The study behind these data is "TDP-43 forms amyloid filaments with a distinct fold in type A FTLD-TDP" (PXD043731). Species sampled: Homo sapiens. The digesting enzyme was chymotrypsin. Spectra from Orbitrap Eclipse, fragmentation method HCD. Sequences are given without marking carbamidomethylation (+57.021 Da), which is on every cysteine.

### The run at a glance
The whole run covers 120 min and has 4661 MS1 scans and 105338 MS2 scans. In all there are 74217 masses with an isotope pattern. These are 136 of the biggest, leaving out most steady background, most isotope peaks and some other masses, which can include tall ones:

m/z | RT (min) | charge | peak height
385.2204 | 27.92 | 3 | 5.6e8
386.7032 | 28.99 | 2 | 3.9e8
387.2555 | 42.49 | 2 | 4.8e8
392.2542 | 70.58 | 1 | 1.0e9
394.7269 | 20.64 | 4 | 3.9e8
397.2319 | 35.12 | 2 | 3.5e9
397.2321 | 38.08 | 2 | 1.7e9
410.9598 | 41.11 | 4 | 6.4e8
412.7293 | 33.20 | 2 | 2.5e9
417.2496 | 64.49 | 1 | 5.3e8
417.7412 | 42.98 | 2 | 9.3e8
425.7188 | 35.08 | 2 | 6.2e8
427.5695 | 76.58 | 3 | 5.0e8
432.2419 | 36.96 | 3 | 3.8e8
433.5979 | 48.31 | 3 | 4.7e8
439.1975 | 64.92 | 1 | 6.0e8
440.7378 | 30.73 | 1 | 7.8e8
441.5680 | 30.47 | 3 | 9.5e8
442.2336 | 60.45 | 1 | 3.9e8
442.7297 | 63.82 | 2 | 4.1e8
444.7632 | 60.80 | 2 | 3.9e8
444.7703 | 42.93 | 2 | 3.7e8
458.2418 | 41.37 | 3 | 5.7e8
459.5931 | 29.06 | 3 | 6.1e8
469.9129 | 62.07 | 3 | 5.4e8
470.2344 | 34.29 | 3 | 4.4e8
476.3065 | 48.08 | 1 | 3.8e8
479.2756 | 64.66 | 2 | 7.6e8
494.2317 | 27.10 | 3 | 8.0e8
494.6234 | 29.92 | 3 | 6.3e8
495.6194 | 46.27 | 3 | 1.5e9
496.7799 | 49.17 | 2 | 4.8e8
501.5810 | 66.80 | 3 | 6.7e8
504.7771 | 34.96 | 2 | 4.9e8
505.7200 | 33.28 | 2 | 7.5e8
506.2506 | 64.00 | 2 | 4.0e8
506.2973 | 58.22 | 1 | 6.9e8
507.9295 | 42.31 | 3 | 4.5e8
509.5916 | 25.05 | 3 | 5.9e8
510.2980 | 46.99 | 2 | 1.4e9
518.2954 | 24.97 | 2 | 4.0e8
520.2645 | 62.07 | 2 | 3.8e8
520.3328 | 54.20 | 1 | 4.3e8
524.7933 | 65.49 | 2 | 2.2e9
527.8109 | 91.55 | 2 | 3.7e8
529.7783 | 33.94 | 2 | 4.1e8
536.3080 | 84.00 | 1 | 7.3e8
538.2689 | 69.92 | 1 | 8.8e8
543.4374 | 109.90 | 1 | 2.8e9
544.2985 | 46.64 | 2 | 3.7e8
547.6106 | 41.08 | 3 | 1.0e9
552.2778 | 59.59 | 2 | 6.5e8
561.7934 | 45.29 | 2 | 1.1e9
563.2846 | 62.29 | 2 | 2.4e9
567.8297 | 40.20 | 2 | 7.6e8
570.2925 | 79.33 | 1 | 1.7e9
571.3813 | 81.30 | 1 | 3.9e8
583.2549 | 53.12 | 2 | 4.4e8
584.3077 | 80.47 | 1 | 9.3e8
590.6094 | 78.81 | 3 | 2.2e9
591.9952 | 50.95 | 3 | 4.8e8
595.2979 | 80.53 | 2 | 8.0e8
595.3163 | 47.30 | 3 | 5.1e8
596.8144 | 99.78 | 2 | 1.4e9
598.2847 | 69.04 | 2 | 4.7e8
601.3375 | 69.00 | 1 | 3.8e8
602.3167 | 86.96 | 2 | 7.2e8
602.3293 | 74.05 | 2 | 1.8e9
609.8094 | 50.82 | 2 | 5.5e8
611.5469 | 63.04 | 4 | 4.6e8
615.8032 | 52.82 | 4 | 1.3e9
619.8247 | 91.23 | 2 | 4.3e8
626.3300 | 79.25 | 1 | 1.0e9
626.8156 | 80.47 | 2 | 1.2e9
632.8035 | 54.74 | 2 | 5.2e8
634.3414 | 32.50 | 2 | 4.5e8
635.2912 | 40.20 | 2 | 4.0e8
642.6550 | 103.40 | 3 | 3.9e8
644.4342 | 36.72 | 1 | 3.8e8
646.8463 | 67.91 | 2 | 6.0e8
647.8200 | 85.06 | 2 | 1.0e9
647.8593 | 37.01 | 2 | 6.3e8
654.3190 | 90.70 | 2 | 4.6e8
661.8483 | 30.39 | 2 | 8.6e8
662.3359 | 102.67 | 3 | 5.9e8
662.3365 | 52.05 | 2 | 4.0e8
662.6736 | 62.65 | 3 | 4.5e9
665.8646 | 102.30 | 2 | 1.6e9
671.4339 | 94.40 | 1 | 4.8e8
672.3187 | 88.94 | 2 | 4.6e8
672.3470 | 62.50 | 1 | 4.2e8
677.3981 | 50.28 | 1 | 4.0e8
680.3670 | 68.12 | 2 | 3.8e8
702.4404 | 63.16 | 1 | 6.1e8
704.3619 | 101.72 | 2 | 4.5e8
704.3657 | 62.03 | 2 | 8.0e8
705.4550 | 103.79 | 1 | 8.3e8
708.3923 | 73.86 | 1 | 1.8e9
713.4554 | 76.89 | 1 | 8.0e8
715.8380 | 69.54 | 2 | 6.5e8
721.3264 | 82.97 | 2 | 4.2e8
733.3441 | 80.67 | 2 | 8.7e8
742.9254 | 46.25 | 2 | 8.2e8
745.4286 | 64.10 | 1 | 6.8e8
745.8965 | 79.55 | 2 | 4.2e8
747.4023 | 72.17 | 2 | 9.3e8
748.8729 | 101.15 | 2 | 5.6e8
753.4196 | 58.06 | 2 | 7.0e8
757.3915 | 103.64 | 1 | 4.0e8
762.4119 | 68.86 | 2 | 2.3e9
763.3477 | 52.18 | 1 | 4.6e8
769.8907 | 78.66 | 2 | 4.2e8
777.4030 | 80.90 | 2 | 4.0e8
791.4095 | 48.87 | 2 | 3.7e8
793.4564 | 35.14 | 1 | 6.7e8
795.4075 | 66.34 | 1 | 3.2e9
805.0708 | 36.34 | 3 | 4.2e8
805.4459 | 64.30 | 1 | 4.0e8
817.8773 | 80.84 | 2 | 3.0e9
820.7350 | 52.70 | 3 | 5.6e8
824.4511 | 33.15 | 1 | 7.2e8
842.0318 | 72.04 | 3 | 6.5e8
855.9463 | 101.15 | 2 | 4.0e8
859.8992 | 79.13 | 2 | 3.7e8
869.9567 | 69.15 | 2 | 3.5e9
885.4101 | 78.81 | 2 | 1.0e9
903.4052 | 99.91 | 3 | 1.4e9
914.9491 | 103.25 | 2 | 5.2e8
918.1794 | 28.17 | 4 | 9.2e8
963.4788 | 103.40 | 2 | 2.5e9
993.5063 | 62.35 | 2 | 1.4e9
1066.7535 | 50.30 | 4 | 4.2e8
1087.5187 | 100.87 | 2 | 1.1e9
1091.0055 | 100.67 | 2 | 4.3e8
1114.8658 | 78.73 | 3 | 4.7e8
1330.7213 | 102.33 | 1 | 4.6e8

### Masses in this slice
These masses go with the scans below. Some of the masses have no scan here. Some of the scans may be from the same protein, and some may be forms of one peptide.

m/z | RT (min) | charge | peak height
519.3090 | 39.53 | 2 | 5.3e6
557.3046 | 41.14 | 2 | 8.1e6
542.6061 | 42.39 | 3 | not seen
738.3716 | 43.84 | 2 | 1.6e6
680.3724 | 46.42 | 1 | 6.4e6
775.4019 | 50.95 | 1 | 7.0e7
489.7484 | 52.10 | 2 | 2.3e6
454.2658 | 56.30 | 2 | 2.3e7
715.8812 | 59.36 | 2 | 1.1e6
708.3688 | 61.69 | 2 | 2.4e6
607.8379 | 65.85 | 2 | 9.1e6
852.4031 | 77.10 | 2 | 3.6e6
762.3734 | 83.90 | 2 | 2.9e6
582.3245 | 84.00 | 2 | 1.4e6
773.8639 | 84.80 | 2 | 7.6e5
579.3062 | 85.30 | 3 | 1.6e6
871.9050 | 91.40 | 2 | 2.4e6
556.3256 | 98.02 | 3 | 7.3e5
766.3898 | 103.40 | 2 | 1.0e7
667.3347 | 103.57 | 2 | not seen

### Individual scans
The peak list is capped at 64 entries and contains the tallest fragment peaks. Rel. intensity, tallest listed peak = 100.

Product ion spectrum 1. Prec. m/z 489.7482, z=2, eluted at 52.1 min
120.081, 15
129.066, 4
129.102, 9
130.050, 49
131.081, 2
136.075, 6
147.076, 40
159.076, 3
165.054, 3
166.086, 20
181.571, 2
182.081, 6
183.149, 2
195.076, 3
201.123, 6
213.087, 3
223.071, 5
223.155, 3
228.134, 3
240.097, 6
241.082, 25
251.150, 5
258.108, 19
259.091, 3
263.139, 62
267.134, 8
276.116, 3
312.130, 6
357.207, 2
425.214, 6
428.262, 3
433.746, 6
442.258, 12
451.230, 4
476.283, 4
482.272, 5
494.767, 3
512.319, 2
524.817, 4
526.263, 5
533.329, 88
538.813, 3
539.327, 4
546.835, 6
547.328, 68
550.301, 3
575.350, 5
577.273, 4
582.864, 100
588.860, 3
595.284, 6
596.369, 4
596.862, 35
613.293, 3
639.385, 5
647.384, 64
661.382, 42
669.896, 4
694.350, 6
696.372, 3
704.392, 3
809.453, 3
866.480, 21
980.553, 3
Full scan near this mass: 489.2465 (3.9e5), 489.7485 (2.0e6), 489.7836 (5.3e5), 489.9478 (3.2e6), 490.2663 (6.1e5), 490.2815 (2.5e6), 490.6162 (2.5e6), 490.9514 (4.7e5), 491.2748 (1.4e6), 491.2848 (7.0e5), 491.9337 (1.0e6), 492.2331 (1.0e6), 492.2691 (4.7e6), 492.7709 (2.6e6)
Peptide call: SSHLTSVTF (high)
Source protein: Probable E3 ubiquitin-protein ligase HECTD4 (HECTD4, Q9Y4D8)
Fragment matches:
120.081, 15 = immonium F
129.066, 4 = ?
129.102, 9 = ?
130.050, 49 = ?
131.081, 2 = ?
136.075, 6 = ?
147.076, 40 = a2
159.076, 3 = ?
165.054, 3 = ?
166.086, 20 = y1
181.571, 2 = ?
182.081, 6 = ?
183.149, 2 = ?
195.076, 3 = ?
201.123, 6 = ?
213.087, 3 = ?
223.071, 5 = ?
223.155, 3 = ?
228.134, 3 = ?
240.097, 6 = ?
241.082, 25 = ?
251.150, 5 = ?
258.108, 19 = ?
259.091, 3 = ?
263.139, 62 = ?
267.134, 8 = y2
276.116, 3 = ?
312.130, 6 = b3
357.207, 2 = ?
425.214, 6 = b4
428.262, 3 = ?
433.746, 6 = ?
442.258, 12 = ?
451.230, 4 = ?
476.283, 4 = ?
482.272, 5 = ?
494.767, 3 = ?
512.319, 2 = ?
524.817, 4 = ?
526.263, 5 = b5
533.329, 88 = ?
538.813, 3 = ?
539.327, 4 = ?
546.835, 6 = ?
547.328, 68 = ?
550.301, 3 = ?
575.350, 5 = ?
577.273, 4 = ?
582.864, 100 = ?
588.860, 3 = ?
595.284, 6 = b6-H2O
596.369, 4 = ?
596.862, 35 = ?
613.293, 3 = b6
639.385, 5 = ?
647.384, 64 = ?
661.382, 42 = ?
669.896, 4 = ?
694.350, 6 = b7-H2O
696.372, 3 = ?
704.392, 3 = ?
809.453, 3 = ?
866.480, 21 = ?
980.553, 3 = ?

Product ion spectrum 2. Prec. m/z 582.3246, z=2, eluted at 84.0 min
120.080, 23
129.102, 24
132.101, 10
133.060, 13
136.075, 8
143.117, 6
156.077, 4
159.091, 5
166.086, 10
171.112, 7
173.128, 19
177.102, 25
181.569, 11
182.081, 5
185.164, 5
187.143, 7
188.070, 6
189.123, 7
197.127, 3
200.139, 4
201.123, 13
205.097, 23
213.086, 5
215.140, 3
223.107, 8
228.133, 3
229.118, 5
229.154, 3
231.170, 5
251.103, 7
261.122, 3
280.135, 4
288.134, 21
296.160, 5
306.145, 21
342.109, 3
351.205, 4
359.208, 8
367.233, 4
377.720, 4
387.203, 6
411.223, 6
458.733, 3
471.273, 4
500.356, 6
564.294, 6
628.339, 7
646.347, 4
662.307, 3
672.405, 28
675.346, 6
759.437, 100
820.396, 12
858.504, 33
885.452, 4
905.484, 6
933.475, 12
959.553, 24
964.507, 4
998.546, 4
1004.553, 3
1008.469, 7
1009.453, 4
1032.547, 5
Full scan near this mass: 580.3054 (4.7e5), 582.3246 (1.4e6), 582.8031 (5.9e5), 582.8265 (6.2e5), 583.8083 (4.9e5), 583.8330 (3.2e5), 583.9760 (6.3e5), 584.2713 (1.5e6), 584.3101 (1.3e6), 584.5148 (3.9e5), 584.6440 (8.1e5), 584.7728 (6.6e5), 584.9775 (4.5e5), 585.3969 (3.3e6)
Peptide call: GFTVSGDRIVL (very high)
Source protein: Rho guanine nucleotide exchange factor 11 (ARHGEF11, O15085)
Fragment matches:
120.080, 23 = immonium F
129.102, 24 = ?
132.101, 10 = y1
133.060, 13 = ?
136.075, 8 = ?
143.117, 6 = ?
156.077, 4 = ?
159.091, 5 = ?
166.086, 10 = ?
171.112, 7 = ?
173.128, 19 = int(TV-CO)
177.102, 25 = a2
181.569, 11 = ?
182.081, 5 = ?
185.164, 5 = ?
187.143, 7 = ?
188.070, 6 = ?
189.123, 7 = ?
197.127, 3 = ?
200.139, 4 = ?
201.123, 13 = int(TV)
205.097, 23 = b2
213.086, 5 = ?
215.140, 3 = ?
223.107, 8 = ?
228.133, 3 = ?
229.118, 5 = ?
229.154, 3 = ?
231.170, 5 = y2
251.103, 7 = ?
261.122, 3 = ?
280.135, 4 = ?
288.134, 21 = b3-H2O
296.160, 5 = ?
306.145, 21 = b3
342.109, 3 = ?
351.205, 4 = ?
359.208, 8 = ?
367.233, 4 = ?
377.720, 4 = ?
387.203, 6 = b4-H2O
411.223, 6 = ?
458.733, 3 = b9-NH3++
471.273, 4 = y9-H2O++
500.356, 6 = y4
564.294, 6 = ?
628.339, 7 = ?
646.347, 4 = ?
662.307, 3 = ?
672.405, 28 = y6
675.346, 6 = ?
759.437, 100 = y7
820.396, 12 = b8
858.504, 33 = y8
885.452, 4 = ?
905.484, 6 = a9
933.475, 12 = b9
959.553, 24 = y9
964.507, 4 = ?
998.546, 4 = ?
1004.553, 3 = a10
1008.469, 7 = ?
1009.453, 4 = ?
1032.547, 5 = b10

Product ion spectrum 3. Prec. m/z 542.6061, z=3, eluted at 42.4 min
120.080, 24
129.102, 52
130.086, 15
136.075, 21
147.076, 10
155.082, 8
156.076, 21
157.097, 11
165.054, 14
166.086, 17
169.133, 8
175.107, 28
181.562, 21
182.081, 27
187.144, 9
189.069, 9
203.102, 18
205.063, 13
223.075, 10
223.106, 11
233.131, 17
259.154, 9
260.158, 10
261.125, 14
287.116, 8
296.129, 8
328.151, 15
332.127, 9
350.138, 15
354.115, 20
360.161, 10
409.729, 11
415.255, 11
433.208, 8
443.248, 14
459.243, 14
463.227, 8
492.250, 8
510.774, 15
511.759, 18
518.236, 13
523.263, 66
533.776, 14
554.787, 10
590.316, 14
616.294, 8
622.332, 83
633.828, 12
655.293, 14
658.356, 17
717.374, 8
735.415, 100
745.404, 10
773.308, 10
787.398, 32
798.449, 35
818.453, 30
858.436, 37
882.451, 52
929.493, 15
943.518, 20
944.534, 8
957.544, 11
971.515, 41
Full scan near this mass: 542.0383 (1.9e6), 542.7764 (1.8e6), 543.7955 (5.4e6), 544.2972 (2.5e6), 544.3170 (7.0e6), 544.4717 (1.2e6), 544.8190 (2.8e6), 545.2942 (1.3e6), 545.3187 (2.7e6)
Peptide call: GLRTTEEALHASHGF (very high)
Source protein: NADH dehydrogenase [ubiquinone] 1 alpha subcomplex subunit 13 (NDUFA13, Q9P0J0)
Fragment matches:
120.080, 24 = immonium F
129.102, 52 = ?
130.086, 15 = ?
136.075, 21 = ?
147.076, 10 = ?
155.082, 8 = ?
156.076, 21 = ?
157.097, 11 = ?
165.054, 14 = ?
166.086, 17 = y1
169.133, 8 = ?
175.107, 28 = ?
181.562, 21 = ?
182.081, 27 = ?
187.144, 9 = ?
189.069, 9 = ?
203.102, 18 = ?
205.063, 13 = ?
223.075, 10 = ?
223.106, 11 = y2
233.131, 17 = ?
259.154, 9 = ?
260.158, 10 = ?
261.125, 14 = ?
287.116, 8 = ?
296.129, 8 = ?
328.151, 15 = y6++
332.127, 9 = ?
350.138, 15 = ?
354.115, 20 = ?
360.161, 10 = y3
409.729, 11 = ?
415.255, 11 = ?
433.208, 8 = ?
443.248, 14 = ?
459.243, 14 = ?
463.227, 8 = ?
492.250, 8 = ?
510.774, 15 = ?
511.759, 18 = ?
518.236, 13 = y5
523.263, 66 = ?
533.776, 14 = ?
554.787, 10 = b10++
590.316, 14 = b11++
616.294, 8 = ?
622.332, 83 = ?
633.828, 12 = b12++
655.293, 14 = y6
658.356, 17 = b6
717.374, 8 = ?
735.415, 100 = ?
745.404, 10 = ?
773.308, 10 = ?
787.398, 32 = b7
798.449, 35 = ?
818.453, 30 = ?
858.436, 37 = b8
882.451, 52 = ?
929.493, 15 = ?
943.518, 20 = a9
944.534, 8 = ?
957.544, 11 = ?
971.515, 41 = b9
Another precursor seems to contribute: TTM[Oxidation]LVSRNF, charge 2, m/z 542.78; its peaks: b2 203.102, b3 350.138, y4 523.263, y5 622.332, y6 735.415, y7 882.451

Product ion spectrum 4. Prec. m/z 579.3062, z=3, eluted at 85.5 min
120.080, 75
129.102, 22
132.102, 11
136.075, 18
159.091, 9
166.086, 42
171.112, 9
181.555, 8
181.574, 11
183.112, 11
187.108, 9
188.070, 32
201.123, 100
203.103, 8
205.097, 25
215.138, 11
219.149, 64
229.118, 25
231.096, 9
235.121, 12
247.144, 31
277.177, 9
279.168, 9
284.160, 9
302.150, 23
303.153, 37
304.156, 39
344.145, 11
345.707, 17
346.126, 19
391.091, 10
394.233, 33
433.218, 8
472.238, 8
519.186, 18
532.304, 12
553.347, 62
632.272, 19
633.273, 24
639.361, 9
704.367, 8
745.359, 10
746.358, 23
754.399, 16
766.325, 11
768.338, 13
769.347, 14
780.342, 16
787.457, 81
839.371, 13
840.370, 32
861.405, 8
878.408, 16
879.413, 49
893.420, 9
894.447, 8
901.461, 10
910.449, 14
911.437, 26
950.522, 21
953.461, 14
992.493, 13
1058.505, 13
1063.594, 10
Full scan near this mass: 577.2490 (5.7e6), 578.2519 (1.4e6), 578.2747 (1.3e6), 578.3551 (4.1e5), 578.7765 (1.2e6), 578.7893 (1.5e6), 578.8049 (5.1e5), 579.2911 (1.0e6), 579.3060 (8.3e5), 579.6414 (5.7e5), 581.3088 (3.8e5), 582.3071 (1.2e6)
Peptide call: no confident match

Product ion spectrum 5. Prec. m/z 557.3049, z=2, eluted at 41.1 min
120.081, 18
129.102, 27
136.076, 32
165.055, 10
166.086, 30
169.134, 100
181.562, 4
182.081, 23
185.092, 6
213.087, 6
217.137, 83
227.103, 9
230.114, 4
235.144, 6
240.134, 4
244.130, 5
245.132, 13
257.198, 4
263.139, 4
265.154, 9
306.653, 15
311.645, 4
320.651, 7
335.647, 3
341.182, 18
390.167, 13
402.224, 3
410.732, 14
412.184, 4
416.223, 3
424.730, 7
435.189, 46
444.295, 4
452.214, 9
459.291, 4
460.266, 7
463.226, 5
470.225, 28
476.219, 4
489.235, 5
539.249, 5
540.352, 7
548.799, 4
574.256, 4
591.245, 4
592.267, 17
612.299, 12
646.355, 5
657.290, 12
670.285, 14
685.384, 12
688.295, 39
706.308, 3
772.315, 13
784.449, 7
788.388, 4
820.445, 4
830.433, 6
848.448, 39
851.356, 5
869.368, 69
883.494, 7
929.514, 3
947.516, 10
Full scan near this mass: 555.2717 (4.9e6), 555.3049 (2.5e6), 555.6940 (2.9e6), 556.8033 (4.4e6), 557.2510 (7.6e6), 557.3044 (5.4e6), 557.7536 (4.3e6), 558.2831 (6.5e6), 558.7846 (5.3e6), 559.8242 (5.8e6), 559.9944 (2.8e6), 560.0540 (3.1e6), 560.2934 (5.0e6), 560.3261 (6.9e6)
Peptide call: KKTTPEYVF isolated at M+1 (very high)
Source protein: Cytoplasmic dynein 1 intermediate chain 1 (DYNC1I1, O14576) (or a close relative)
Fragment matches:
120.081, 18 = immonium F
129.102, 27 = ?
136.076, 32 = immonium Y
165.055, 10 = ?
166.086, 30 = y1
169.134, 100 = ?
181.562, 4 = ?
182.081, 23 = ?
185.092, 6 = ?
213.087, 6 = ?
217.137, 83 = ?
227.103, 9 = ?
230.114, 4 = ?
235.144, 6 = ?
240.134, 4 = ?
244.130, 5 = ?
245.132, 13 = ?
257.198, 4 = b2
263.139, 4 = ?
265.154, 9 = y2
306.653, 15 = ?
311.645, 4 = ?
320.651, 7 = ?
335.647, 3 = ?
341.182, 18 = ?
390.167, 13 = int(PEY)
402.224, 3 = ?
410.732, 14 = ?
412.184, 4 = ?
416.223, 3 = ?
424.730, 7 = b7++
435.189, 46 = ?
444.295, 4 = ?
452.214, 9 = ?
459.291, 4 = b4
460.266, 7 = ?
463.226, 5 = ?
470.225, 28 = ?
476.219, 4 = ?
489.235, 5 = int(PEYV)
539.249, 5 = y4-H2O
540.352, 7 = ?
548.799, 4 = ?
574.256, 4 = ?
591.245, 4 = ?
592.267, 17 = ?
612.299, 12 = ?
646.355, 5 = ?
657.290, 12 = ?
670.285, 14 = ?
685.384, 12 = b6
688.295, 39 = ?
706.308, 3 = ?
772.315, 13 = ?
784.449, 7 = ?
788.388, 4 = ?
820.445, 4 = ?
830.433, 6 = b7-H2O
848.448, 39 = b7
851.356, 5 = ?
869.368, 69 = ?
883.494, 7 = ?
929.514, 3 = b8-H2O
947.516, 10 = b8

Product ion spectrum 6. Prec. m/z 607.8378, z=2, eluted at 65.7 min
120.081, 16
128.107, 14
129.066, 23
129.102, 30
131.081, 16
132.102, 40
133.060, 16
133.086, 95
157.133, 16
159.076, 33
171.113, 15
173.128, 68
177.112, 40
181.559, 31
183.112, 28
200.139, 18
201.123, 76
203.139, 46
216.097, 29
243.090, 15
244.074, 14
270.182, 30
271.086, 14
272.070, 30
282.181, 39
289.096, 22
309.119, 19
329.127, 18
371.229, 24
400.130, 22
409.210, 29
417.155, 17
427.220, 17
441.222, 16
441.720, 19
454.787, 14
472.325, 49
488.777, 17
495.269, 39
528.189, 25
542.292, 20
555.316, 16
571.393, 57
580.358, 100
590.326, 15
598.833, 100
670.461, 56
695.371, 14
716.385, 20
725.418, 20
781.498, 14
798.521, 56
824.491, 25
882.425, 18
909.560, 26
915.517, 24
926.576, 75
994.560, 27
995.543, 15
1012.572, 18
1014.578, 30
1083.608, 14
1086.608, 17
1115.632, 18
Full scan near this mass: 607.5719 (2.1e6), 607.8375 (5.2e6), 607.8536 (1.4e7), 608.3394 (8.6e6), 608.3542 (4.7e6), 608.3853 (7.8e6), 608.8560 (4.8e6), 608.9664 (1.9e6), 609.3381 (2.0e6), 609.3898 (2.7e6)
Peptide call: QCQQVVRIAL (very high)
Source protein: Tumor protein p63-regulated gene 1-like protein (TPRG1L, Q5T0D9)
Fragment matches:
120.081, 16 = ?
128.107, 14 = ?
129.066, 23 = ?
129.102, 30 = ?
131.081, 16 = ?
132.102, 40 = y1
133.060, 16 = ?
133.086, 95 = ?
157.133, 16 = ?
159.076, 33 = ?
171.113, 15 = ?
173.128, 68 = ?
177.112, 40 = ?
181.559, 31 = ?
183.112, 28 = ?
200.139, 18 = ?
201.123, 76 = ?
203.139, 46 = y2
216.097, 29 = ?
243.090, 15 = ?
244.074, 14 = ?
270.182, 30 = ?
271.086, 14 = b2-H2O
272.070, 30 = b2-NH3
282.181, 39 = ?
289.096, 22 = b2
309.119, 19 = ?
329.127, 18 = ?
371.229, 24 = ?
400.130, 22 = b3-NH3
409.210, 29 = ?
417.155, 17 = b3
427.220, 17 = ?
441.222, 16 = b7-H2O++
441.720, 19 = b7-NH3++
454.787, 14 = ?
472.325, 49 = y4
488.777, 17 = ?
495.269, 39 = ?
528.189, 25 = b4-NH3
542.292, 20 = b9++
555.316, 16 = ?
571.393, 57 = y5
580.358, 100 = ?
590.326, 15 = ?
598.833, 100 = prec-H2O++
670.461, 56 = y6
695.371, 14 = ?
716.385, 20 = ?
725.418, 20 = ?
781.498, 14 = y7-NH3
798.521, 56 = y7
824.491, 25 = ?
882.425, 18 = b7-NH3
909.560, 26 = y8-NH3
915.517, 24 = ?
926.576, 75 = y8
994.560, 27 = ?
995.543, 15 = ?
1012.572, 18 = ?
1014.578, 30 = ?
1083.608, 14 = ?
1086.608, 17 = y9
1115.632, 18 = ?

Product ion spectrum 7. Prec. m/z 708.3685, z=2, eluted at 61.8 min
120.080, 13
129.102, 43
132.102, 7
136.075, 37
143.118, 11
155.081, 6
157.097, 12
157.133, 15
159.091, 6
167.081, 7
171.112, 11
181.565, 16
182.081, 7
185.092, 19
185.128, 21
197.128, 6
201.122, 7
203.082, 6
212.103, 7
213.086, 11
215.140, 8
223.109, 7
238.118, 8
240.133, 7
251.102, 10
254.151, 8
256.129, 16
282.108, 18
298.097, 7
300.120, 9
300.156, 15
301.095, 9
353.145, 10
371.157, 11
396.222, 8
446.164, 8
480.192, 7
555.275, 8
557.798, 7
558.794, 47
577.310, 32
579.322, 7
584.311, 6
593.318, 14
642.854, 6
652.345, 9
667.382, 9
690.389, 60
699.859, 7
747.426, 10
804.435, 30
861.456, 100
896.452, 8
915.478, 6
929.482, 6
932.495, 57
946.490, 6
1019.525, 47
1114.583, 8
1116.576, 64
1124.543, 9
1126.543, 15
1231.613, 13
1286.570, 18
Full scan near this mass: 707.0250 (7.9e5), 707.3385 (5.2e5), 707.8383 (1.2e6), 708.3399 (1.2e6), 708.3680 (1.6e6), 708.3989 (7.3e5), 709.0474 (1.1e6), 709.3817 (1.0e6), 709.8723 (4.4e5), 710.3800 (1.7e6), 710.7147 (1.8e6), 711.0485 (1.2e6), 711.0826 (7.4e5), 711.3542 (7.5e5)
Peptide call: LADPSAGGGLPRGTF (very high)
Source protein: Probable E3 ubiquitin-protein ligase HECTD4 (HECTD4, Q9Y4D8)
Fragment matches:
120.080, 13 = immonium F
129.102, 43 = ?
132.102, 7 = ?
136.075, 37 = ?
143.118, 11 = int(GL-CO)
155.081, 6 = ?
157.097, 12 = int(PS-CO)
157.133, 15 = a2
159.091, 6 = ?
167.081, 7 = int(PS-H2O)
171.112, 11 = int(GL)
181.565, 16 = ?
182.081, 7 = ?
185.092, 19 = int(PS)
185.128, 21 = b2
197.128, 6 = ?
201.122, 7 = ?
203.082, 6 = ?
212.103, 7 = ?
213.086, 11 = int(DP)
215.140, 8 = ?
223.109, 7 = ?
238.118, 8 = int(PSA-H2O)
240.133, 7 = ?
251.102, 10 = ?
254.151, 8 = ?
256.129, 16 = int(PSA)
282.108, 18 = int(DPS-H2O)
298.097, 7 = ?
300.120, 9 = int(DPS)
300.156, 15 = b3
301.095, 9 = ?
353.145, 10 = ?
371.157, 11 = int(ADPS)
396.222, 8 = ?
446.164, 8 = ?
480.192, 7 = ?
555.275, 8 = b6
557.798, 7 = ?
558.794, 47 = y12++
577.310, 32 = y5
579.322, 7 = ?
584.311, 6 = ?
593.318, 14 = ?
642.854, 6 = ?
652.345, 9 = ?
667.382, 9 = ?
690.389, 60 = y6
699.859, 7 = prec-NH3++
747.426, 10 = ?
804.435, 30 = y8
861.456, 100 = y9
896.452, 8 = ?
915.478, 6 = y10-NH3
929.482, 6 = ?
932.495, 57 = y10
946.490, 6 = ?
1019.525, 47 = y11
1114.583, 8 = ?
1116.576, 64 = y12
1124.543, 9 = ?
1126.543, 15 = ?
1231.613, 13 = y13
1286.570, 18 = ?

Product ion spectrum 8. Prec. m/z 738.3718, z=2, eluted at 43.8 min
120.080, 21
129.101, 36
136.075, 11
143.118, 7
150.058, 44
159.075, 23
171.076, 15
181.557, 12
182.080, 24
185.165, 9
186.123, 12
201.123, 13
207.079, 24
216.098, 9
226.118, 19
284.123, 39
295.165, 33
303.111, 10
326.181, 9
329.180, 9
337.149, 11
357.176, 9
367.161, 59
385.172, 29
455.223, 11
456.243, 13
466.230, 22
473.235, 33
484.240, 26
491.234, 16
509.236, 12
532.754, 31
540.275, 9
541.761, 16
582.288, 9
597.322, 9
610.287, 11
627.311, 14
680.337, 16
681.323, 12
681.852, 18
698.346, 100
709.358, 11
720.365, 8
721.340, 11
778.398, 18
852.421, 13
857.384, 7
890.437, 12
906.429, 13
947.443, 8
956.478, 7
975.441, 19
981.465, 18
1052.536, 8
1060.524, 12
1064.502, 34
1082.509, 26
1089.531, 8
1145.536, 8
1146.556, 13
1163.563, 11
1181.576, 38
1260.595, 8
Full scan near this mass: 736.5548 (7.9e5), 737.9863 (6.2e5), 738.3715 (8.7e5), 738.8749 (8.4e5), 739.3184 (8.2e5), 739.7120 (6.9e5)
Peptide call: ASGKEPQPGETVIY (very high)
Source protein: Ethanolamine-phosphate cytidylyltransferase (PCYT2, Q99447)
Fragment matches:
120.080, 21 = ?
129.101, 36 = ?
136.075, 11 = immonium Y
143.118, 7 = ?
150.058, 44 = ?
159.075, 23 = b2
171.076, 15 = ?
181.557, 12 = ?
182.080, 24 = y1
185.165, 9 = ?
186.123, 12 = int(GK)
201.123, 13 = int(TV)
207.079, 24 = ?
216.098, 9 = b3
226.118, 19 = int(PQ)
284.123, 39 = int(PGE)
295.165, 33 = y2
303.111, 10 = ?
326.181, 9 = b4-H2O
329.180, 9 = ?
337.149, 11 = ?
357.176, 9 = ?
367.161, 59 = ?
385.172, 29 = int(PGET)
455.223, 11 = b5-H2O
456.243, 13 = ?
466.230, 22 = ?
473.235, 33 = b5
484.240, 26 = int(PGETV)
491.234, 16 = b10++
509.236, 12 = int(PQPGE)
532.754, 31 = b11-H2O++
540.275, 9 = ?
541.761, 16 = b11++
582.288, 9 = b12-H2O++
597.322, 9 = int(PGETVI)
610.287, 11 = int(PQPGET)
627.311, 14 = ?
680.337, 16 = b7-H2O
681.323, 12 = b7-NH3
681.852, 18 = ?
698.346, 100 = b7
709.358, 11 = ?
720.365, 8 = ?
721.340, 11 = ?
778.398, 18 = y7
852.421, 13 = b9
857.384, 7 = ?
890.437, 12 = ?
906.429, 13 = ?
947.443, 8 = ?
956.478, 7 = ?
975.441, 19 = ?
981.465, 18 = b10
1052.536, 8 = ?
1060.524, 12 = ?
1064.502, 34 = b11-H2O
1082.509, 26 = b11
1089.531, 8 = ?
1145.536, 8 = ?
1146.556, 13 = ?
1163.563, 11 = b12-H2O
1181.576, 38 = b12
1260.595, 8 = ?

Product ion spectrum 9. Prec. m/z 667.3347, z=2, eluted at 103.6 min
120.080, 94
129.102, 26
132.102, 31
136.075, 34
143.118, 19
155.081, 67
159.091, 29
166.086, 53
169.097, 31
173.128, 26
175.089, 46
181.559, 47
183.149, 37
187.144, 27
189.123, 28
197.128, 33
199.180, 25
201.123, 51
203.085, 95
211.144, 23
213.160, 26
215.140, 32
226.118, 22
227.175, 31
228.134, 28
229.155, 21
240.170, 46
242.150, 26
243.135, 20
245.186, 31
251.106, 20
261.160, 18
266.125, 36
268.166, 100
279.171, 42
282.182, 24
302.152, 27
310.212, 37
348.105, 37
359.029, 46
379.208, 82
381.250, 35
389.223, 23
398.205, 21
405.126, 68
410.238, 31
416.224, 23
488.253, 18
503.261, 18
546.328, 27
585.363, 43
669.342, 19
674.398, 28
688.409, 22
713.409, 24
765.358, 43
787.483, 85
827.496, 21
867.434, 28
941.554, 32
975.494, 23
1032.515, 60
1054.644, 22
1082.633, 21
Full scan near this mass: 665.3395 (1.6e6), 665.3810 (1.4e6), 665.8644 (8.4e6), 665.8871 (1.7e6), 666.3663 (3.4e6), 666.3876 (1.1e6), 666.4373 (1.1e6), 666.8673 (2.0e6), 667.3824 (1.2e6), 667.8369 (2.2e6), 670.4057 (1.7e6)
Peptide call: MAVGPIDFSHLF (very high)
Source protein: Cytoplasmic dynein 1 intermediate chain 1 (DYNC1I1, O14576)
Fragment matches:
120.080, 94 = immonium F
129.102, 26 = ?
132.102, 31 = ?
136.075, 34 = ?
143.118, 19 = ?
155.081, 67 = ?
159.091, 29 = ?
166.086, 53 = y1
169.097, 31 = ?
173.128, 26 = ?
175.089, 46 = a2
181.559, 47 = ?
183.149, 37 = ?
187.144, 27 = ?
189.123, 28 = ?
197.128, 33 = ?
199.180, 25 = ?
201.123, 51 = ?
203.085, 95 = b2
211.144, 23 = ?
213.160, 26 = ?
215.140, 32 = ?
226.118, 22 = ?
227.175, 31 = ?
228.134, 28 = int(AVG)
229.155, 21 = ?
240.170, 46 = ?
242.150, 26 = ?
243.135, 20 = ?
245.186, 31 = ?
251.106, 20 = ?
261.160, 18 = y2-H2O
266.125, 36 = ?
268.166, 100 = int(GPI)
279.171, 42 = y2
282.182, 24 = ?
302.152, 27 = b3
310.212, 37 = ?
348.105, 37 = ?
359.029, 46 = ?
379.208, 82 = ?
381.250, 35 = ?
389.223, 23 = ?
398.205, 21 = ?
405.126, 68 = ?
410.238, 31 = ?
416.224, 23 = y3
488.253, 18 = y8++
503.261, 18 = y4
546.328, 27 = ?
585.363, 43 = ?
669.342, 19 = ?
674.398, 28 = ?
688.409, 22 = ?
713.409, 24 = ?
765.358, 43 = y6
787.483, 85 = ?
827.496, 21 = ?
867.434, 28 = ?
941.554, 32 = ?
975.494, 23 = y8
1032.515, 60 = y9
1054.644, 22 = ?
1082.633, 21 = ?

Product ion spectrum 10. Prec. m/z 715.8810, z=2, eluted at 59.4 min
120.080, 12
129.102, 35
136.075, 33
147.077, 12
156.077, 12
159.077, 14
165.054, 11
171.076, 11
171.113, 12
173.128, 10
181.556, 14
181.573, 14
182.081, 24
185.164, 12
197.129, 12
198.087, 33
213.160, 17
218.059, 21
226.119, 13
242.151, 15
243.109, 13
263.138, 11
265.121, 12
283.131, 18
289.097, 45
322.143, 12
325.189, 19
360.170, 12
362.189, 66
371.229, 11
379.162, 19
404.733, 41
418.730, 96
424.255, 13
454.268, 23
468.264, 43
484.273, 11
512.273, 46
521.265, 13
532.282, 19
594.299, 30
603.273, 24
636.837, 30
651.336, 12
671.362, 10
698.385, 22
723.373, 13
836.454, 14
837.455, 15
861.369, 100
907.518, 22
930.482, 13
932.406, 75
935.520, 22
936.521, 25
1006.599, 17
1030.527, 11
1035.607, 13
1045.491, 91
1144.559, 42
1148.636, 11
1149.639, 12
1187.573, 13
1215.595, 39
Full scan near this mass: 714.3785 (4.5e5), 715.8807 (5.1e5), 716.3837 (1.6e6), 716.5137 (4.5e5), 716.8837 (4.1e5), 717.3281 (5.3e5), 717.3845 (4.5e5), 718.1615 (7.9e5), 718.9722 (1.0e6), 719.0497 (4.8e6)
Peptide call: ARFHPNLVVGGTY (high)
Source protein: Cytoplasmic dynein 1 intermediate chain 1 (DYNC1I1, O14576)
Fragment matches:
120.080, 12 = immonium F
129.102, 35 = ?
136.075, 33 = immonium Y
147.077, 12 = ?
156.077, 12 = ?
159.077, 14 = ?
165.054, 11 = ?
171.076, 11 = ?
171.113, 12 = ?
173.128, 10 = ?
181.556, 14 = ?
181.573, 14 = ?
182.081, 24 = y1
185.164, 12 = ?
197.129, 12 = ?
198.087, 33 = ?
213.160, 17 = ?
218.059, 21 = ?
226.119, 13 = ?
242.151, 15 = ?
243.109, 13 = ?
263.138, 11 = ?
265.121, 12 = y2-H2O
283.131, 18 = y2
289.097, 45 = ?
322.143, 12 = y3-H2O
325.189, 19 = int(PNL)
360.170, 12 = ?
362.189, 66 = b6++
371.229, 11 = ?
379.162, 19 = y4-H2O
404.733, 41 = ?
418.730, 96 = b7++
424.255, 13 = int(PNLV)
454.268, 23 = ?
468.264, 43 = b8++
484.273, 11 = ?
512.273, 46 = b4
521.265, 13 = ?
532.282, 19 = ?
594.299, 30 = ?
603.273, 24 = ?
636.837, 30 = ?
651.336, 12 = ?
671.362, 10 = y12-H2O++
698.385, 22 = ?
723.373, 13 = b6
836.454, 14 = b7
837.455, 15 = b7 13C
861.369, 100 = ?
907.518, 22 = ?
930.482, 13 = ?
932.406, 75 = ?
935.520, 22 = b8
936.521, 25 = b8 13C
1006.599, 17 = ?
1030.527, 11 = ?
1035.607, 13 = ?
1045.491, 91 = ?
1144.559, 42 = ?
1148.636, 11 = b11
1149.639, 12 = b11 13C
1187.573, 13 = ?
1215.595, 39 = ?

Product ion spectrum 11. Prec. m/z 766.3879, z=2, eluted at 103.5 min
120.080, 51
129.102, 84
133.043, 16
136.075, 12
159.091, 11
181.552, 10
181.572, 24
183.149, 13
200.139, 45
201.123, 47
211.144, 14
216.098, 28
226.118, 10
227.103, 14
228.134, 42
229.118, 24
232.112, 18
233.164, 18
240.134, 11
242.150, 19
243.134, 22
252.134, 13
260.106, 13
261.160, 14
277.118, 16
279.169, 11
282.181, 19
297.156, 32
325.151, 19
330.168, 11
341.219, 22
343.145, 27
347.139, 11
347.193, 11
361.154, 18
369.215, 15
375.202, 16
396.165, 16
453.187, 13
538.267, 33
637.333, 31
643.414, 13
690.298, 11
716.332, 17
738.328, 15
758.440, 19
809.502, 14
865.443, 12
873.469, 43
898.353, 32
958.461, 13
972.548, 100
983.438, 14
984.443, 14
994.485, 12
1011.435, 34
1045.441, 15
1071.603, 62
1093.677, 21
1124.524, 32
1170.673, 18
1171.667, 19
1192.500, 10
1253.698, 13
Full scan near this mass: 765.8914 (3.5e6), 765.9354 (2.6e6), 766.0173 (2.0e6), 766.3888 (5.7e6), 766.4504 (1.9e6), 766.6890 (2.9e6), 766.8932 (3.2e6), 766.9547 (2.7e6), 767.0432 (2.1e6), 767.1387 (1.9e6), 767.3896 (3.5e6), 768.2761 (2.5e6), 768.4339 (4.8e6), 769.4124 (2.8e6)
Peptide call: NLLEMDIEQVSQL (high)
Source protein: Endophilin-A1 (SH3GL2, Q99962)
Fragment matches:
120.080, 51 = ?
129.102, 84 = ?
133.043, 16 = ?
136.075, 12 = ?
159.091, 11 = ?
181.552, 10 = ?
181.572, 24 = ?
183.149, 13 = ?
200.139, 45 = a2
201.123, 47 = ?
211.144, 14 = ?
216.098, 28 = ?
226.118, 10 = ?
227.103, 14 = ?
228.134, 42 = b2
229.118, 24 = ?
232.112, 18 = ?
233.164, 18 = ?
240.134, 11 = ?
242.150, 19 = y2-H2O
243.134, 22 = y2-NH3
252.134, 13 = ?
260.106, 13 = ?
261.160, 14 = ?
277.118, 16 = ?
279.169, 11 = ?
282.181, 19 = ?
297.156, 32 = ?
325.151, 19 = ?
330.168, 11 = y3-NH3
341.219, 22 = b3
343.145, 27 = ?
347.139, 11 = ?
347.193, 11 = y3
361.154, 18 = ?
369.215, 15 = ?
375.202, 16 = ?
396.165, 16 = ?
453.187, 13 = ?
538.267, 33 = ?
637.333, 31 = ?
643.414, 13 = ?
690.298, 11 = ?
716.332, 17 = b6
738.328, 15 = ?
758.440, 19 = ?
809.502, 14 = ?
865.443, 12 = ?
873.469, 43 = ?
898.353, 32 = ?
958.461, 13 = b8
972.548, 100 = ?
983.438, 14 = ?
984.443, 14 = ?
994.485, 12 = ?
1011.435, 34 = ?
1045.441, 15 = ?
1071.603, 62 = ?
1093.677, 21 = ?
1124.524, 32 = ?
1170.673, 18 = ?
1171.667, 19 = ?
1192.500, 10 = ?
1253.698, 13 = ?

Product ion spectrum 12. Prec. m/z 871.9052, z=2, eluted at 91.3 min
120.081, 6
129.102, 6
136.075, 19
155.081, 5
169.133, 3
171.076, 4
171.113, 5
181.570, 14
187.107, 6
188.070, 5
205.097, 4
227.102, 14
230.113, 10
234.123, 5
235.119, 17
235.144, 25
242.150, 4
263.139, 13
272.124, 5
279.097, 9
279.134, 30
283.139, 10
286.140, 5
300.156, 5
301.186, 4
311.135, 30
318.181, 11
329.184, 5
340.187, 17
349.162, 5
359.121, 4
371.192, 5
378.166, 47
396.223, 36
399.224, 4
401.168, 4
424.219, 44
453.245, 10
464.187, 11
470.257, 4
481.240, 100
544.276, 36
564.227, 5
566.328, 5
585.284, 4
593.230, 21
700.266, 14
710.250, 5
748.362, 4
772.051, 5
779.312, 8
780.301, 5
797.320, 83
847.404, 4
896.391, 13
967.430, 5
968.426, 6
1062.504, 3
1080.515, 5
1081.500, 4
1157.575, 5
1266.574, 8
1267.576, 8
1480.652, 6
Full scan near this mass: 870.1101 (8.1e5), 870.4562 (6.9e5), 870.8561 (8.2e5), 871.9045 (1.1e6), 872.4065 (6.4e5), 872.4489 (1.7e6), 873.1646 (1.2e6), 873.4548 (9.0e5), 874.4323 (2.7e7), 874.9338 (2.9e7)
Peptide call: VYDVGELAVPHNDEW (very high)
Source protein: Cytoplasmic dynein 1 intermediate chain 1 (DYNC1I1, O14576)
Fragment matches:
120.081, 6 = ?
129.102, 6 = ?
136.075, 19 = immonium Y
155.081, 5 = ?
169.133, 3 = ?
171.076, 4 = ?
171.113, 5 = ?
181.570, 14 = ?
187.107, 6 = ?
188.070, 5 = ?
205.097, 4 = y1
227.102, 14 = ?
230.113, 10 = ?
234.123, 5 = ?
235.119, 17 = ?
235.144, 25 = a2
242.150, 4 = ?
263.139, 13 = b2
272.124, 5 = int(DVG)
279.097, 9 = ?
279.134, 30 = ?
283.139, 10 = ?
286.140, 5 = int(VGE)
300.156, 5 = int(GEL)
301.186, 4 = ?
311.135, 30 = ?
318.181, 11 = ?
329.184, 5 = ?
340.187, 17 = ?
349.162, 5 = int(PHN)
359.121, 4 = int(NDE)
371.192, 5 = int(GELA)
378.166, 47 = b3
396.223, 36 = ?
399.224, 4 = int(VGEL)
401.168, 4 = int(DVGE)
424.219, 44 = ?
453.245, 10 = ?
464.187, 11 = int(PHND)
470.257, 4 = ?
481.240, 100 = ?
544.276, 36 = ?
564.227, 5 = ?
566.328, 5 = ?
585.284, 4 = ?
593.230, 21 = int(PHNDE)
700.266, 14 = y5
710.250, 5 = ?
748.362, 4 = ?
772.051, 5 = ?
779.312, 8 = y6-H2O
780.301, 5 = y6-NH3
797.320, 83 = y6
847.404, 4 = ?
896.391, 13 = y7
967.430, 5 = y8
968.426, 6 = ?
1062.504, 3 = y9-H2O
1080.515, 5 = y9
1081.500, 4 = ?
1157.575, 5 = ?
1266.574, 8 = y11
1267.576, 8 = y11 13C
1480.652, 6 = ?

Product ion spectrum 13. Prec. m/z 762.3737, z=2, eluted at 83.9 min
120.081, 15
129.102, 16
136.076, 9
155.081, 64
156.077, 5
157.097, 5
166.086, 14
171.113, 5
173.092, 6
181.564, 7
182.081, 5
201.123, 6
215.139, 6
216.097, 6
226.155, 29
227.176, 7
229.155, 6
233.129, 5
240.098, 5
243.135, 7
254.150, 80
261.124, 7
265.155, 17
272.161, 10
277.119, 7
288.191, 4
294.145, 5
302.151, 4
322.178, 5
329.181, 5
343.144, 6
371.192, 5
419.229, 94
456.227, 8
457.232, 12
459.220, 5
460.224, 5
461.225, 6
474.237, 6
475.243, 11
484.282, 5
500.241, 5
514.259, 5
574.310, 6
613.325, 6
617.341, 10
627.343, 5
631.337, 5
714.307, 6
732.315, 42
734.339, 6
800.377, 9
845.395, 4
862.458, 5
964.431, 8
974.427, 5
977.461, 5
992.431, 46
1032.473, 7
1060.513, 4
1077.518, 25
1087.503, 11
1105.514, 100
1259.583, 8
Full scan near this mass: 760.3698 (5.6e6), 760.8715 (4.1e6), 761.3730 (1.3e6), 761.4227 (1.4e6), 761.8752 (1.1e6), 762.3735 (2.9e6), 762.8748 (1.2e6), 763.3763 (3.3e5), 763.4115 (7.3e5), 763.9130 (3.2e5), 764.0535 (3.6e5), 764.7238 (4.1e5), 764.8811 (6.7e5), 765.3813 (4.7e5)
Peptide call: KGGSESGEPYIPGVF (very high)
Source protein: Ribosome assembly protein METTL17, mitochondrial (METTL17, Q9H7H0)
Fragment matches:
120.081, 15 = immonium F
129.102, 16 = int(GV-CO)
136.076, 9 = immonium Y
155.081, 64 = int(PG)
156.077, 5 = ?
157.097, 5 = int(GV)
166.086, 14 = y1
171.113, 5 = ?
173.092, 6 = ?
181.564, 7 = ?
182.081, 5 = ?
201.123, 6 = ?
215.139, 6 = ?
216.097, 6 = ?
226.155, 29 = ?
227.176, 7 = ?
229.155, 6 = ?
233.129, 5 = int(PY-CO)
240.098, 5 = ?
243.135, 7 = ?
254.150, 80 = int(PGV)
261.124, 7 = int(PY)
265.155, 17 = y2
272.161, 10 = ?
277.119, 7 = ?
288.191, 4 = ?
294.145, 5 = ?
302.151, 4 = ?
322.178, 5 = y3
329.181, 5 = ?
343.144, 6 = ?
371.192, 5 = ?
419.229, 94 = y4
456.227, 8 = ?
457.232, 12 = ?
459.220, 5 = b5
460.224, 5 = ?
461.225, 6 = ?
474.237, 6 = ?
475.243, 11 = ?
484.282, 5 = ?
500.241, 5 = ?
514.259, 5 = ?
574.310, 6 = ?
613.325, 6 = ?
617.341, 10 = ?
627.343, 5 = ?
631.337, 5 = ?
714.307, 6 = b8-H2O
732.315, 42 = b8
734.339, 6 = ?
800.377, 9 = ?
845.395, 4 = ?
862.458, 5 = ?
964.431, 8 = a10
974.427, 5 = b10-H2O
977.461, 5 = ?
992.431, 46 = b10
1032.473, 7 = ?
1060.513, 4 = ?
1077.518, 25 = a11
1087.503, 11 = b11-H2O
1105.514, 100 = b11
1259.583, 8 = b13

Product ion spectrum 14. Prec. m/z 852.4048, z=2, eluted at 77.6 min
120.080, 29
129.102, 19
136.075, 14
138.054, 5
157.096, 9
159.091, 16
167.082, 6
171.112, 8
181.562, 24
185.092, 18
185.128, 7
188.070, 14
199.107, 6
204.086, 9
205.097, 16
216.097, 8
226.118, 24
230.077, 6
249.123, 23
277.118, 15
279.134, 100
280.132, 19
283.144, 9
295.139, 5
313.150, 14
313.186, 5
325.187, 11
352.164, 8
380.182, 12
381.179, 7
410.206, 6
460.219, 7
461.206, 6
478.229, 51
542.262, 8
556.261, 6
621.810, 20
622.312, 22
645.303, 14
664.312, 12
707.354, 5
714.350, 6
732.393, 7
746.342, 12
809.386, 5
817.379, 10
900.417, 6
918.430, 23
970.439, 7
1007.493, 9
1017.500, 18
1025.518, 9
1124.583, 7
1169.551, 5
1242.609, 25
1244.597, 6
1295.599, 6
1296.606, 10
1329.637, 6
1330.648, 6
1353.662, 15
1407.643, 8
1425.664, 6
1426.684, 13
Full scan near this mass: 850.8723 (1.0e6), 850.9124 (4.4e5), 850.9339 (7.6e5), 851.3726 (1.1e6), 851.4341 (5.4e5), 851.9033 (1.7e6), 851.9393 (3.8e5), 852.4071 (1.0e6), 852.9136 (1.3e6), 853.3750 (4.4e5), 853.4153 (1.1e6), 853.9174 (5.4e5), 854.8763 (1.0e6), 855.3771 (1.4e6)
Peptide call: FEPSPQVTATHDGGFL isolated at M+1 (very high)
Source protein: NBAS subunit of NRZ tethering complex (NBAS, A2RRP1)
Fragment matches:
120.080, 29 = immonium F
129.102, 19 = ?
136.075, 14 = ?
138.054, 5 = ?
157.096, 9 = ?
159.091, 16 = ?
167.082, 6 = ?
171.112, 8 = ?
181.562, 24 = ?
185.092, 18 = ?
185.128, 7 = ?
188.070, 14 = ?
199.107, 6 = ?
204.086, 9 = ?
205.097, 16 = ?
216.097, 8 = ?
226.118, 24 = ?
230.077, 6 = int(DGG)
249.123, 23 = a2
277.118, 15 = b2
279.134, 100 = ?
280.132, 19 = ?
283.144, 9 = ?
295.139, 5 = int(SPQ-H2O)
313.150, 14 = int(SPQ)
313.186, 5 = ?
325.187, 11 = int(PQV)
352.164, 8 = ?
380.182, 12 = ?
381.179, 7 = ?
410.206, 6 = int(PSPQ)
460.219, 7 = ?
461.206, 6 = b4
478.229, 51 = ?
542.262, 8 = ?
556.261, 6 = ?
621.810, 20 = y12++
622.312, 22 = y12++ 13C
645.303, 14 = y6
664.312, 12 = ?
707.354, 5 = ?
714.350, 6 = ?
732.393, 7 = ?
746.342, 12 = y7
809.386, 5 = ?
817.379, 10 = y8
900.417, 6 = y9-H2O
918.430, 23 = y9
970.439, 7 = ?
1007.493, 9 = ?
1017.500, 18 = y10
1025.518, 9 = ?
1124.583, 7 = ?
1169.551, 5 = ?
1242.609, 25 = y12
1244.597, 6 = ?
1295.599, 6 = ?
1296.606, 10 = ?
1329.637, 6 = y13
1330.648, 6 = y13 13C
1353.662, 15 = ?
1407.643, 8 = ?
1425.664, 6 = ?
1426.684, 13 = y14

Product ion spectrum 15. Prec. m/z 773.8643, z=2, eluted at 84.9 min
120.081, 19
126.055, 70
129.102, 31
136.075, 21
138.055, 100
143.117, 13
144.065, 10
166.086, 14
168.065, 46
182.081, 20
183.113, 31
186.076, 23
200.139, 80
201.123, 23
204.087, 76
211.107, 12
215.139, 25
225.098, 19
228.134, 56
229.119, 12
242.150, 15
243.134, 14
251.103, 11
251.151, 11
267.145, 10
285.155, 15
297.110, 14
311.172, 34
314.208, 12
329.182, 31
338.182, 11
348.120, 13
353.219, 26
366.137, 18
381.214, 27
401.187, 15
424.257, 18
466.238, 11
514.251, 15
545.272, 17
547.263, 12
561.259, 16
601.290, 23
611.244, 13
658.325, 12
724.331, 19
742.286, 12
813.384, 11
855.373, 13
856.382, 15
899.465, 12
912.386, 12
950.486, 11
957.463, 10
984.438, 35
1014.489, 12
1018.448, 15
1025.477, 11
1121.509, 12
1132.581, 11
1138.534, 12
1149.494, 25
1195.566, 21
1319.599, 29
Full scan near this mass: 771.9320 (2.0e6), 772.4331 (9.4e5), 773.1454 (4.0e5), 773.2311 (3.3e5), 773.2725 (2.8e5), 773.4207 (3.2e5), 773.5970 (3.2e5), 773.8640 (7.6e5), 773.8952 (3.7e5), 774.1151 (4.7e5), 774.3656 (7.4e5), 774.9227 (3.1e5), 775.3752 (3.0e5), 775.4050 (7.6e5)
Peptide call: QVGLMETDQHIEF (very high)
Source protein: Probable E3 ubiquitin-protein ligase HECTD4 (HECTD4, Q9Y4D8)
Fragment matches:
120.081, 19 = immonium F
126.055, 70 = ?
129.102, 31 = ?
136.075, 21 = ?
138.055, 100 = ?
143.117, 13 = ?
144.065, 10 = ?
166.086, 14 = y1
168.065, 46 = ?
182.081, 20 = ?
183.113, 31 = ?
186.076, 23 = ?
200.139, 80 = a2
201.123, 23 = ?
204.087, 76 = ?
211.107, 12 = b2-NH3
215.139, 25 = ?
225.098, 19 = ?
228.134, 56 = b2
229.119, 12 = ?
242.150, 15 = ?
243.134, 14 = ?
251.103, 11 = ?
251.151, 11 = ?
267.145, 10 = b3-H2O
285.155, 15 = b3
297.110, 14 = ?
311.172, 34 = ?
314.208, 12 = ?
329.182, 31 = ?
338.182, 11 = ?
348.120, 13 = ?
353.219, 26 = ?
366.137, 18 = ?
381.214, 27 = b4-NH3
401.187, 15 = ?
424.257, 18 = ?
466.238, 11 = ?
514.251, 15 = ?
545.272, 17 = y4
547.263, 12 = ?
561.259, 16 = b10-H2O++
601.290, 23 = ?
611.244, 13 = ?
658.325, 12 = b6
724.331, 19 = ?
742.286, 12 = ?
813.384, 11 = ?
855.373, 13 = ?
856.382, 15 = b8-H2O
899.465, 12 = ?
912.386, 12 = ?
950.486, 11 = ?
957.463, 10 = ?
984.438, 35 = b9-H2O
1014.489, 12 = ?
1018.448, 15 = y8
1025.477, 11 = ?
1121.509, 12 = b10-H2O
1132.581, 11 = ?
1138.534, 12 = ?
1149.494, 25 = y9
1195.566, 21 = ?
1319.599, 29 = y11

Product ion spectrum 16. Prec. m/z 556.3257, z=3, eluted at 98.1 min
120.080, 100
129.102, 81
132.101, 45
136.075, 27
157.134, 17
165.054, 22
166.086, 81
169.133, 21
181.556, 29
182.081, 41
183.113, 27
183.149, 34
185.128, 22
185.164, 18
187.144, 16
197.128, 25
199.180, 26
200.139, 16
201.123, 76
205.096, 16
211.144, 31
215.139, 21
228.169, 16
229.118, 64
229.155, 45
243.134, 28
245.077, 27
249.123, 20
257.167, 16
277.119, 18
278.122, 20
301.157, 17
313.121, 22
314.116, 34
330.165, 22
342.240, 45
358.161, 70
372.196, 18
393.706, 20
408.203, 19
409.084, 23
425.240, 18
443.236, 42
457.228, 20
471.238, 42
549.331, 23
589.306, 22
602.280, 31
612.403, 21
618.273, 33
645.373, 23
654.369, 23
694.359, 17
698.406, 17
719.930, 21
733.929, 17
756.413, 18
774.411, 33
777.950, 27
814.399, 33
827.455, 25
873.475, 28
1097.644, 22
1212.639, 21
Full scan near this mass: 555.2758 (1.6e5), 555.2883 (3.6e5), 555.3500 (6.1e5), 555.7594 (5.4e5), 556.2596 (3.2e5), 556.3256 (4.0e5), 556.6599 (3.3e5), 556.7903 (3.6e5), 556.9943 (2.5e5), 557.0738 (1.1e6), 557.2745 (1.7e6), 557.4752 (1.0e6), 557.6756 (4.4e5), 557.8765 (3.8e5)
Peptide call: LDEIVKEVEAKAPIL (very high)
Source protein: Nucleoprotein TPR (TPR, P12270)
Fragment matches:
120.080, 100 = ?
129.102, 81 = ?
132.101, 45 = y1
136.075, 27 = ?
157.134, 17 = ?
165.054, 22 = ?
166.086, 81 = ?
169.133, 21 = ?
181.556, 29 = ?
182.081, 41 = ?
183.113, 27 = ?
183.149, 34 = ?
185.128, 22 = ?
185.164, 18 = ?
187.144, 16 = ?
197.128, 25 = ?
199.180, 26 = ?
200.139, 16 = ?
201.123, 76 = a2
205.096, 16 = ?
211.144, 31 = ?
215.139, 21 = ?
228.169, 16 = ?
229.118, 64 = b2
229.155, 45 = ?
243.134, 28 = ?
245.077, 27 = ?
249.123, 20 = ?
257.167, 16 = ?
277.119, 18 = ?
278.122, 20 = ?
301.157, 17 = ?
313.121, 22 = ?
314.116, 34 = ?
330.165, 22 = a3
342.240, 45 = y3
358.161, 70 = b3
372.196, 18 = ?
393.706, 20 = ?
408.203, 19 = ?
409.084, 23 = ?
425.240, 18 = ?
443.236, 42 = ?
457.228, 20 = int(DEIV)
471.238, 42 = b4
549.331, 23 = y10++
589.306, 22 = ?
602.280, 31 = ?
612.403, 21 = y6
618.273, 33 = ?
645.373, 23 = ?
654.369, 23 = b12-H2O++
694.359, 17 = ?
698.406, 17 = b6
719.930, 21 = y13++
733.929, 17 = ?
756.413, 18 = ?
774.411, 33 = ?
777.950, 27 = ?
814.399, 33 = ?
827.455, 25 = b7
873.475, 28 = ?
1097.644, 22 = y10
1212.639, 21 = ?

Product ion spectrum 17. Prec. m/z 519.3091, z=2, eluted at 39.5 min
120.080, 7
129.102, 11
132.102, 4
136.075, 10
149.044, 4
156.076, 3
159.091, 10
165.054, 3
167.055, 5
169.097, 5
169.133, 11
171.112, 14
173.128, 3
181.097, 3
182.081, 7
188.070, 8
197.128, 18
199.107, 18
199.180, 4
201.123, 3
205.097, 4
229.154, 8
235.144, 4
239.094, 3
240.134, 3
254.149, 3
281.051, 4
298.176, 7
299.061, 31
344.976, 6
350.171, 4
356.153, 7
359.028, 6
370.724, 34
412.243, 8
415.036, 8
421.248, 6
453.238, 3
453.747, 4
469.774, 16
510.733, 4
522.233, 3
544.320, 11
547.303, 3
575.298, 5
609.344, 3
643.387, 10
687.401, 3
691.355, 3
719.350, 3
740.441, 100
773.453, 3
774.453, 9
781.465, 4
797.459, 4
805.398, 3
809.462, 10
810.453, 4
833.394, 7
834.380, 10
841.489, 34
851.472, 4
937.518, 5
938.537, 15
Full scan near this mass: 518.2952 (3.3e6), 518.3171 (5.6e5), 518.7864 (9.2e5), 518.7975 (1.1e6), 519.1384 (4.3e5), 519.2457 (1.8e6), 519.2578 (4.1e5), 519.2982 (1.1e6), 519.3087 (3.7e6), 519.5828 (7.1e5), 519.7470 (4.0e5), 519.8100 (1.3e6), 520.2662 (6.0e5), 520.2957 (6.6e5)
Peptide call: VPTPVQRGAL (very high)
Source protein: Phytanoyl-CoA dioxygenase domain-containing protein 1 (PHYHD1, Q5SRE7)
Fragment matches:
120.080, 7 = ?
129.102, 11 = ?
132.102, 4 = y1
136.075, 10 = ?
149.044, 4 = ?
156.076, 3 = ?
159.091, 10 = ?
165.054, 3 = ?
167.055, 5 = ?
169.097, 5 = ?
169.133, 11 = a2
171.112, 14 = int(PT-CO)
173.128, 3 = ?
181.097, 3 = int(PT-H2O)
182.081, 7 = ?
188.070, 8 = ?
197.128, 18 = b2
199.107, 18 = int(PT)
199.180, 4 = ?
201.123, 3 = ?
205.097, 4 = ?
229.154, 8 = ?
235.144, 4 = ?
239.094, 3 = ?
240.134, 3 = ?
254.149, 3 = ?
281.051, 4 = ?
298.176, 7 = b3
299.061, 31 = ?
344.976, 6 = ?
350.171, 4 = ?
356.153, 7 = ?
359.028, 6 = ?
370.724, 34 = y7++
412.243, 8 = y8-H2O++
415.036, 8 = ?
421.248, 6 = y8++
453.238, 3 = ?
453.747, 4 = ?
469.774, 16 = y9++
510.733, 4 = ?
522.233, 3 = ?
544.320, 11 = y5
547.303, 3 = ?
575.298, 5 = ?
609.344, 3 = int(PVQRGA)
643.387, 10 = y6
687.401, 3 = ?
691.355, 3 = ?
719.350, 3 = ?
740.441, 100 = y7
773.453, 3 = ?
774.453, 9 = ?
781.465, 4 = ?
797.459, 4 = ?
805.398, 3 = ?
809.462, 10 = ?
810.453, 4 = ?
833.394, 7 = ?
834.380, 10 = ?
841.489, 34 = y8
851.472, 4 = ?
937.518, 5 = ?
938.537, 15 = y9

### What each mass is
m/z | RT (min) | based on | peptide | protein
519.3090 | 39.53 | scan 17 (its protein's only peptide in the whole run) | VPTPVQRGAL | PHYHD1 (rests on one peptide)
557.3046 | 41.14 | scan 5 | KKTTPEYVF isolated at M+1 | DYNC1I1 (or a close relative)
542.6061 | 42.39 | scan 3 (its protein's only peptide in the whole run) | GLRTTEEALHASHGF | NDUFA13 (rests on one peptide)
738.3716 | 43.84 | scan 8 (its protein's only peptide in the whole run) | ASGKEPQPGETVIY | PCYT2 (rests on one peptide)
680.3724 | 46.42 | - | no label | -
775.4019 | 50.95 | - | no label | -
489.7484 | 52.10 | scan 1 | SSHLTSVTF | HECTD4
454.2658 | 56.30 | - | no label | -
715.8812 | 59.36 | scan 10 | ARFHPNLVVGGTY | DYNC1I1
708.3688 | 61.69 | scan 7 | LADPSAGGGLPRGTF | HECTD4
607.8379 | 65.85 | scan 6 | QCQQVVRIAL | TPRG1L
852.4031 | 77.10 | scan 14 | FEPSPQVTATHDGGFL isolated at M+1 | NBAS
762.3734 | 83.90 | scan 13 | KGGSESGEPYIPGVF | METTL17
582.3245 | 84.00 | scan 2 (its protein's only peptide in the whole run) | GFTVSGDRIVL | ARHGEF11 (rests on one peptide)
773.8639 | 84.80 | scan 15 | QVGLMETDQHIEF | HECTD4
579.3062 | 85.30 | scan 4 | no label | -
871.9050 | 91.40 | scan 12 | VYDVGELAVPHNDEW | DYNC1I1
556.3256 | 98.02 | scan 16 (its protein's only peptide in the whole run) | LDEIVKEVEAKAPIL | TPR (rests on one peptide)
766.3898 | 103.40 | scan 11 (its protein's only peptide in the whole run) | NLLEMDIEQVSQL | SH3GL2 (rests on one peptide)
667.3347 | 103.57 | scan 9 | MAVGPIDFSHLF | DYNC1I1

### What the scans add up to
- Scans 1, 7 and 15: 3 peptides of Probable E3 ubiquitin-protein ligase HECTD4 (HECTD4, Q9Y4D8). These scans cover residues 1957-1980 and 3883-3895 of its 3996 residues.
- Scans 5, 9, 10 and 12: 4 peptides of Cytoplasmic dynein 1 intermediate chain 1 (DYNC1I1, O14576). These scans cover residues 329-337, 349-361, 494-505 and 604-618 of its 645 residues. 1 of the peptides could also come from a close relative.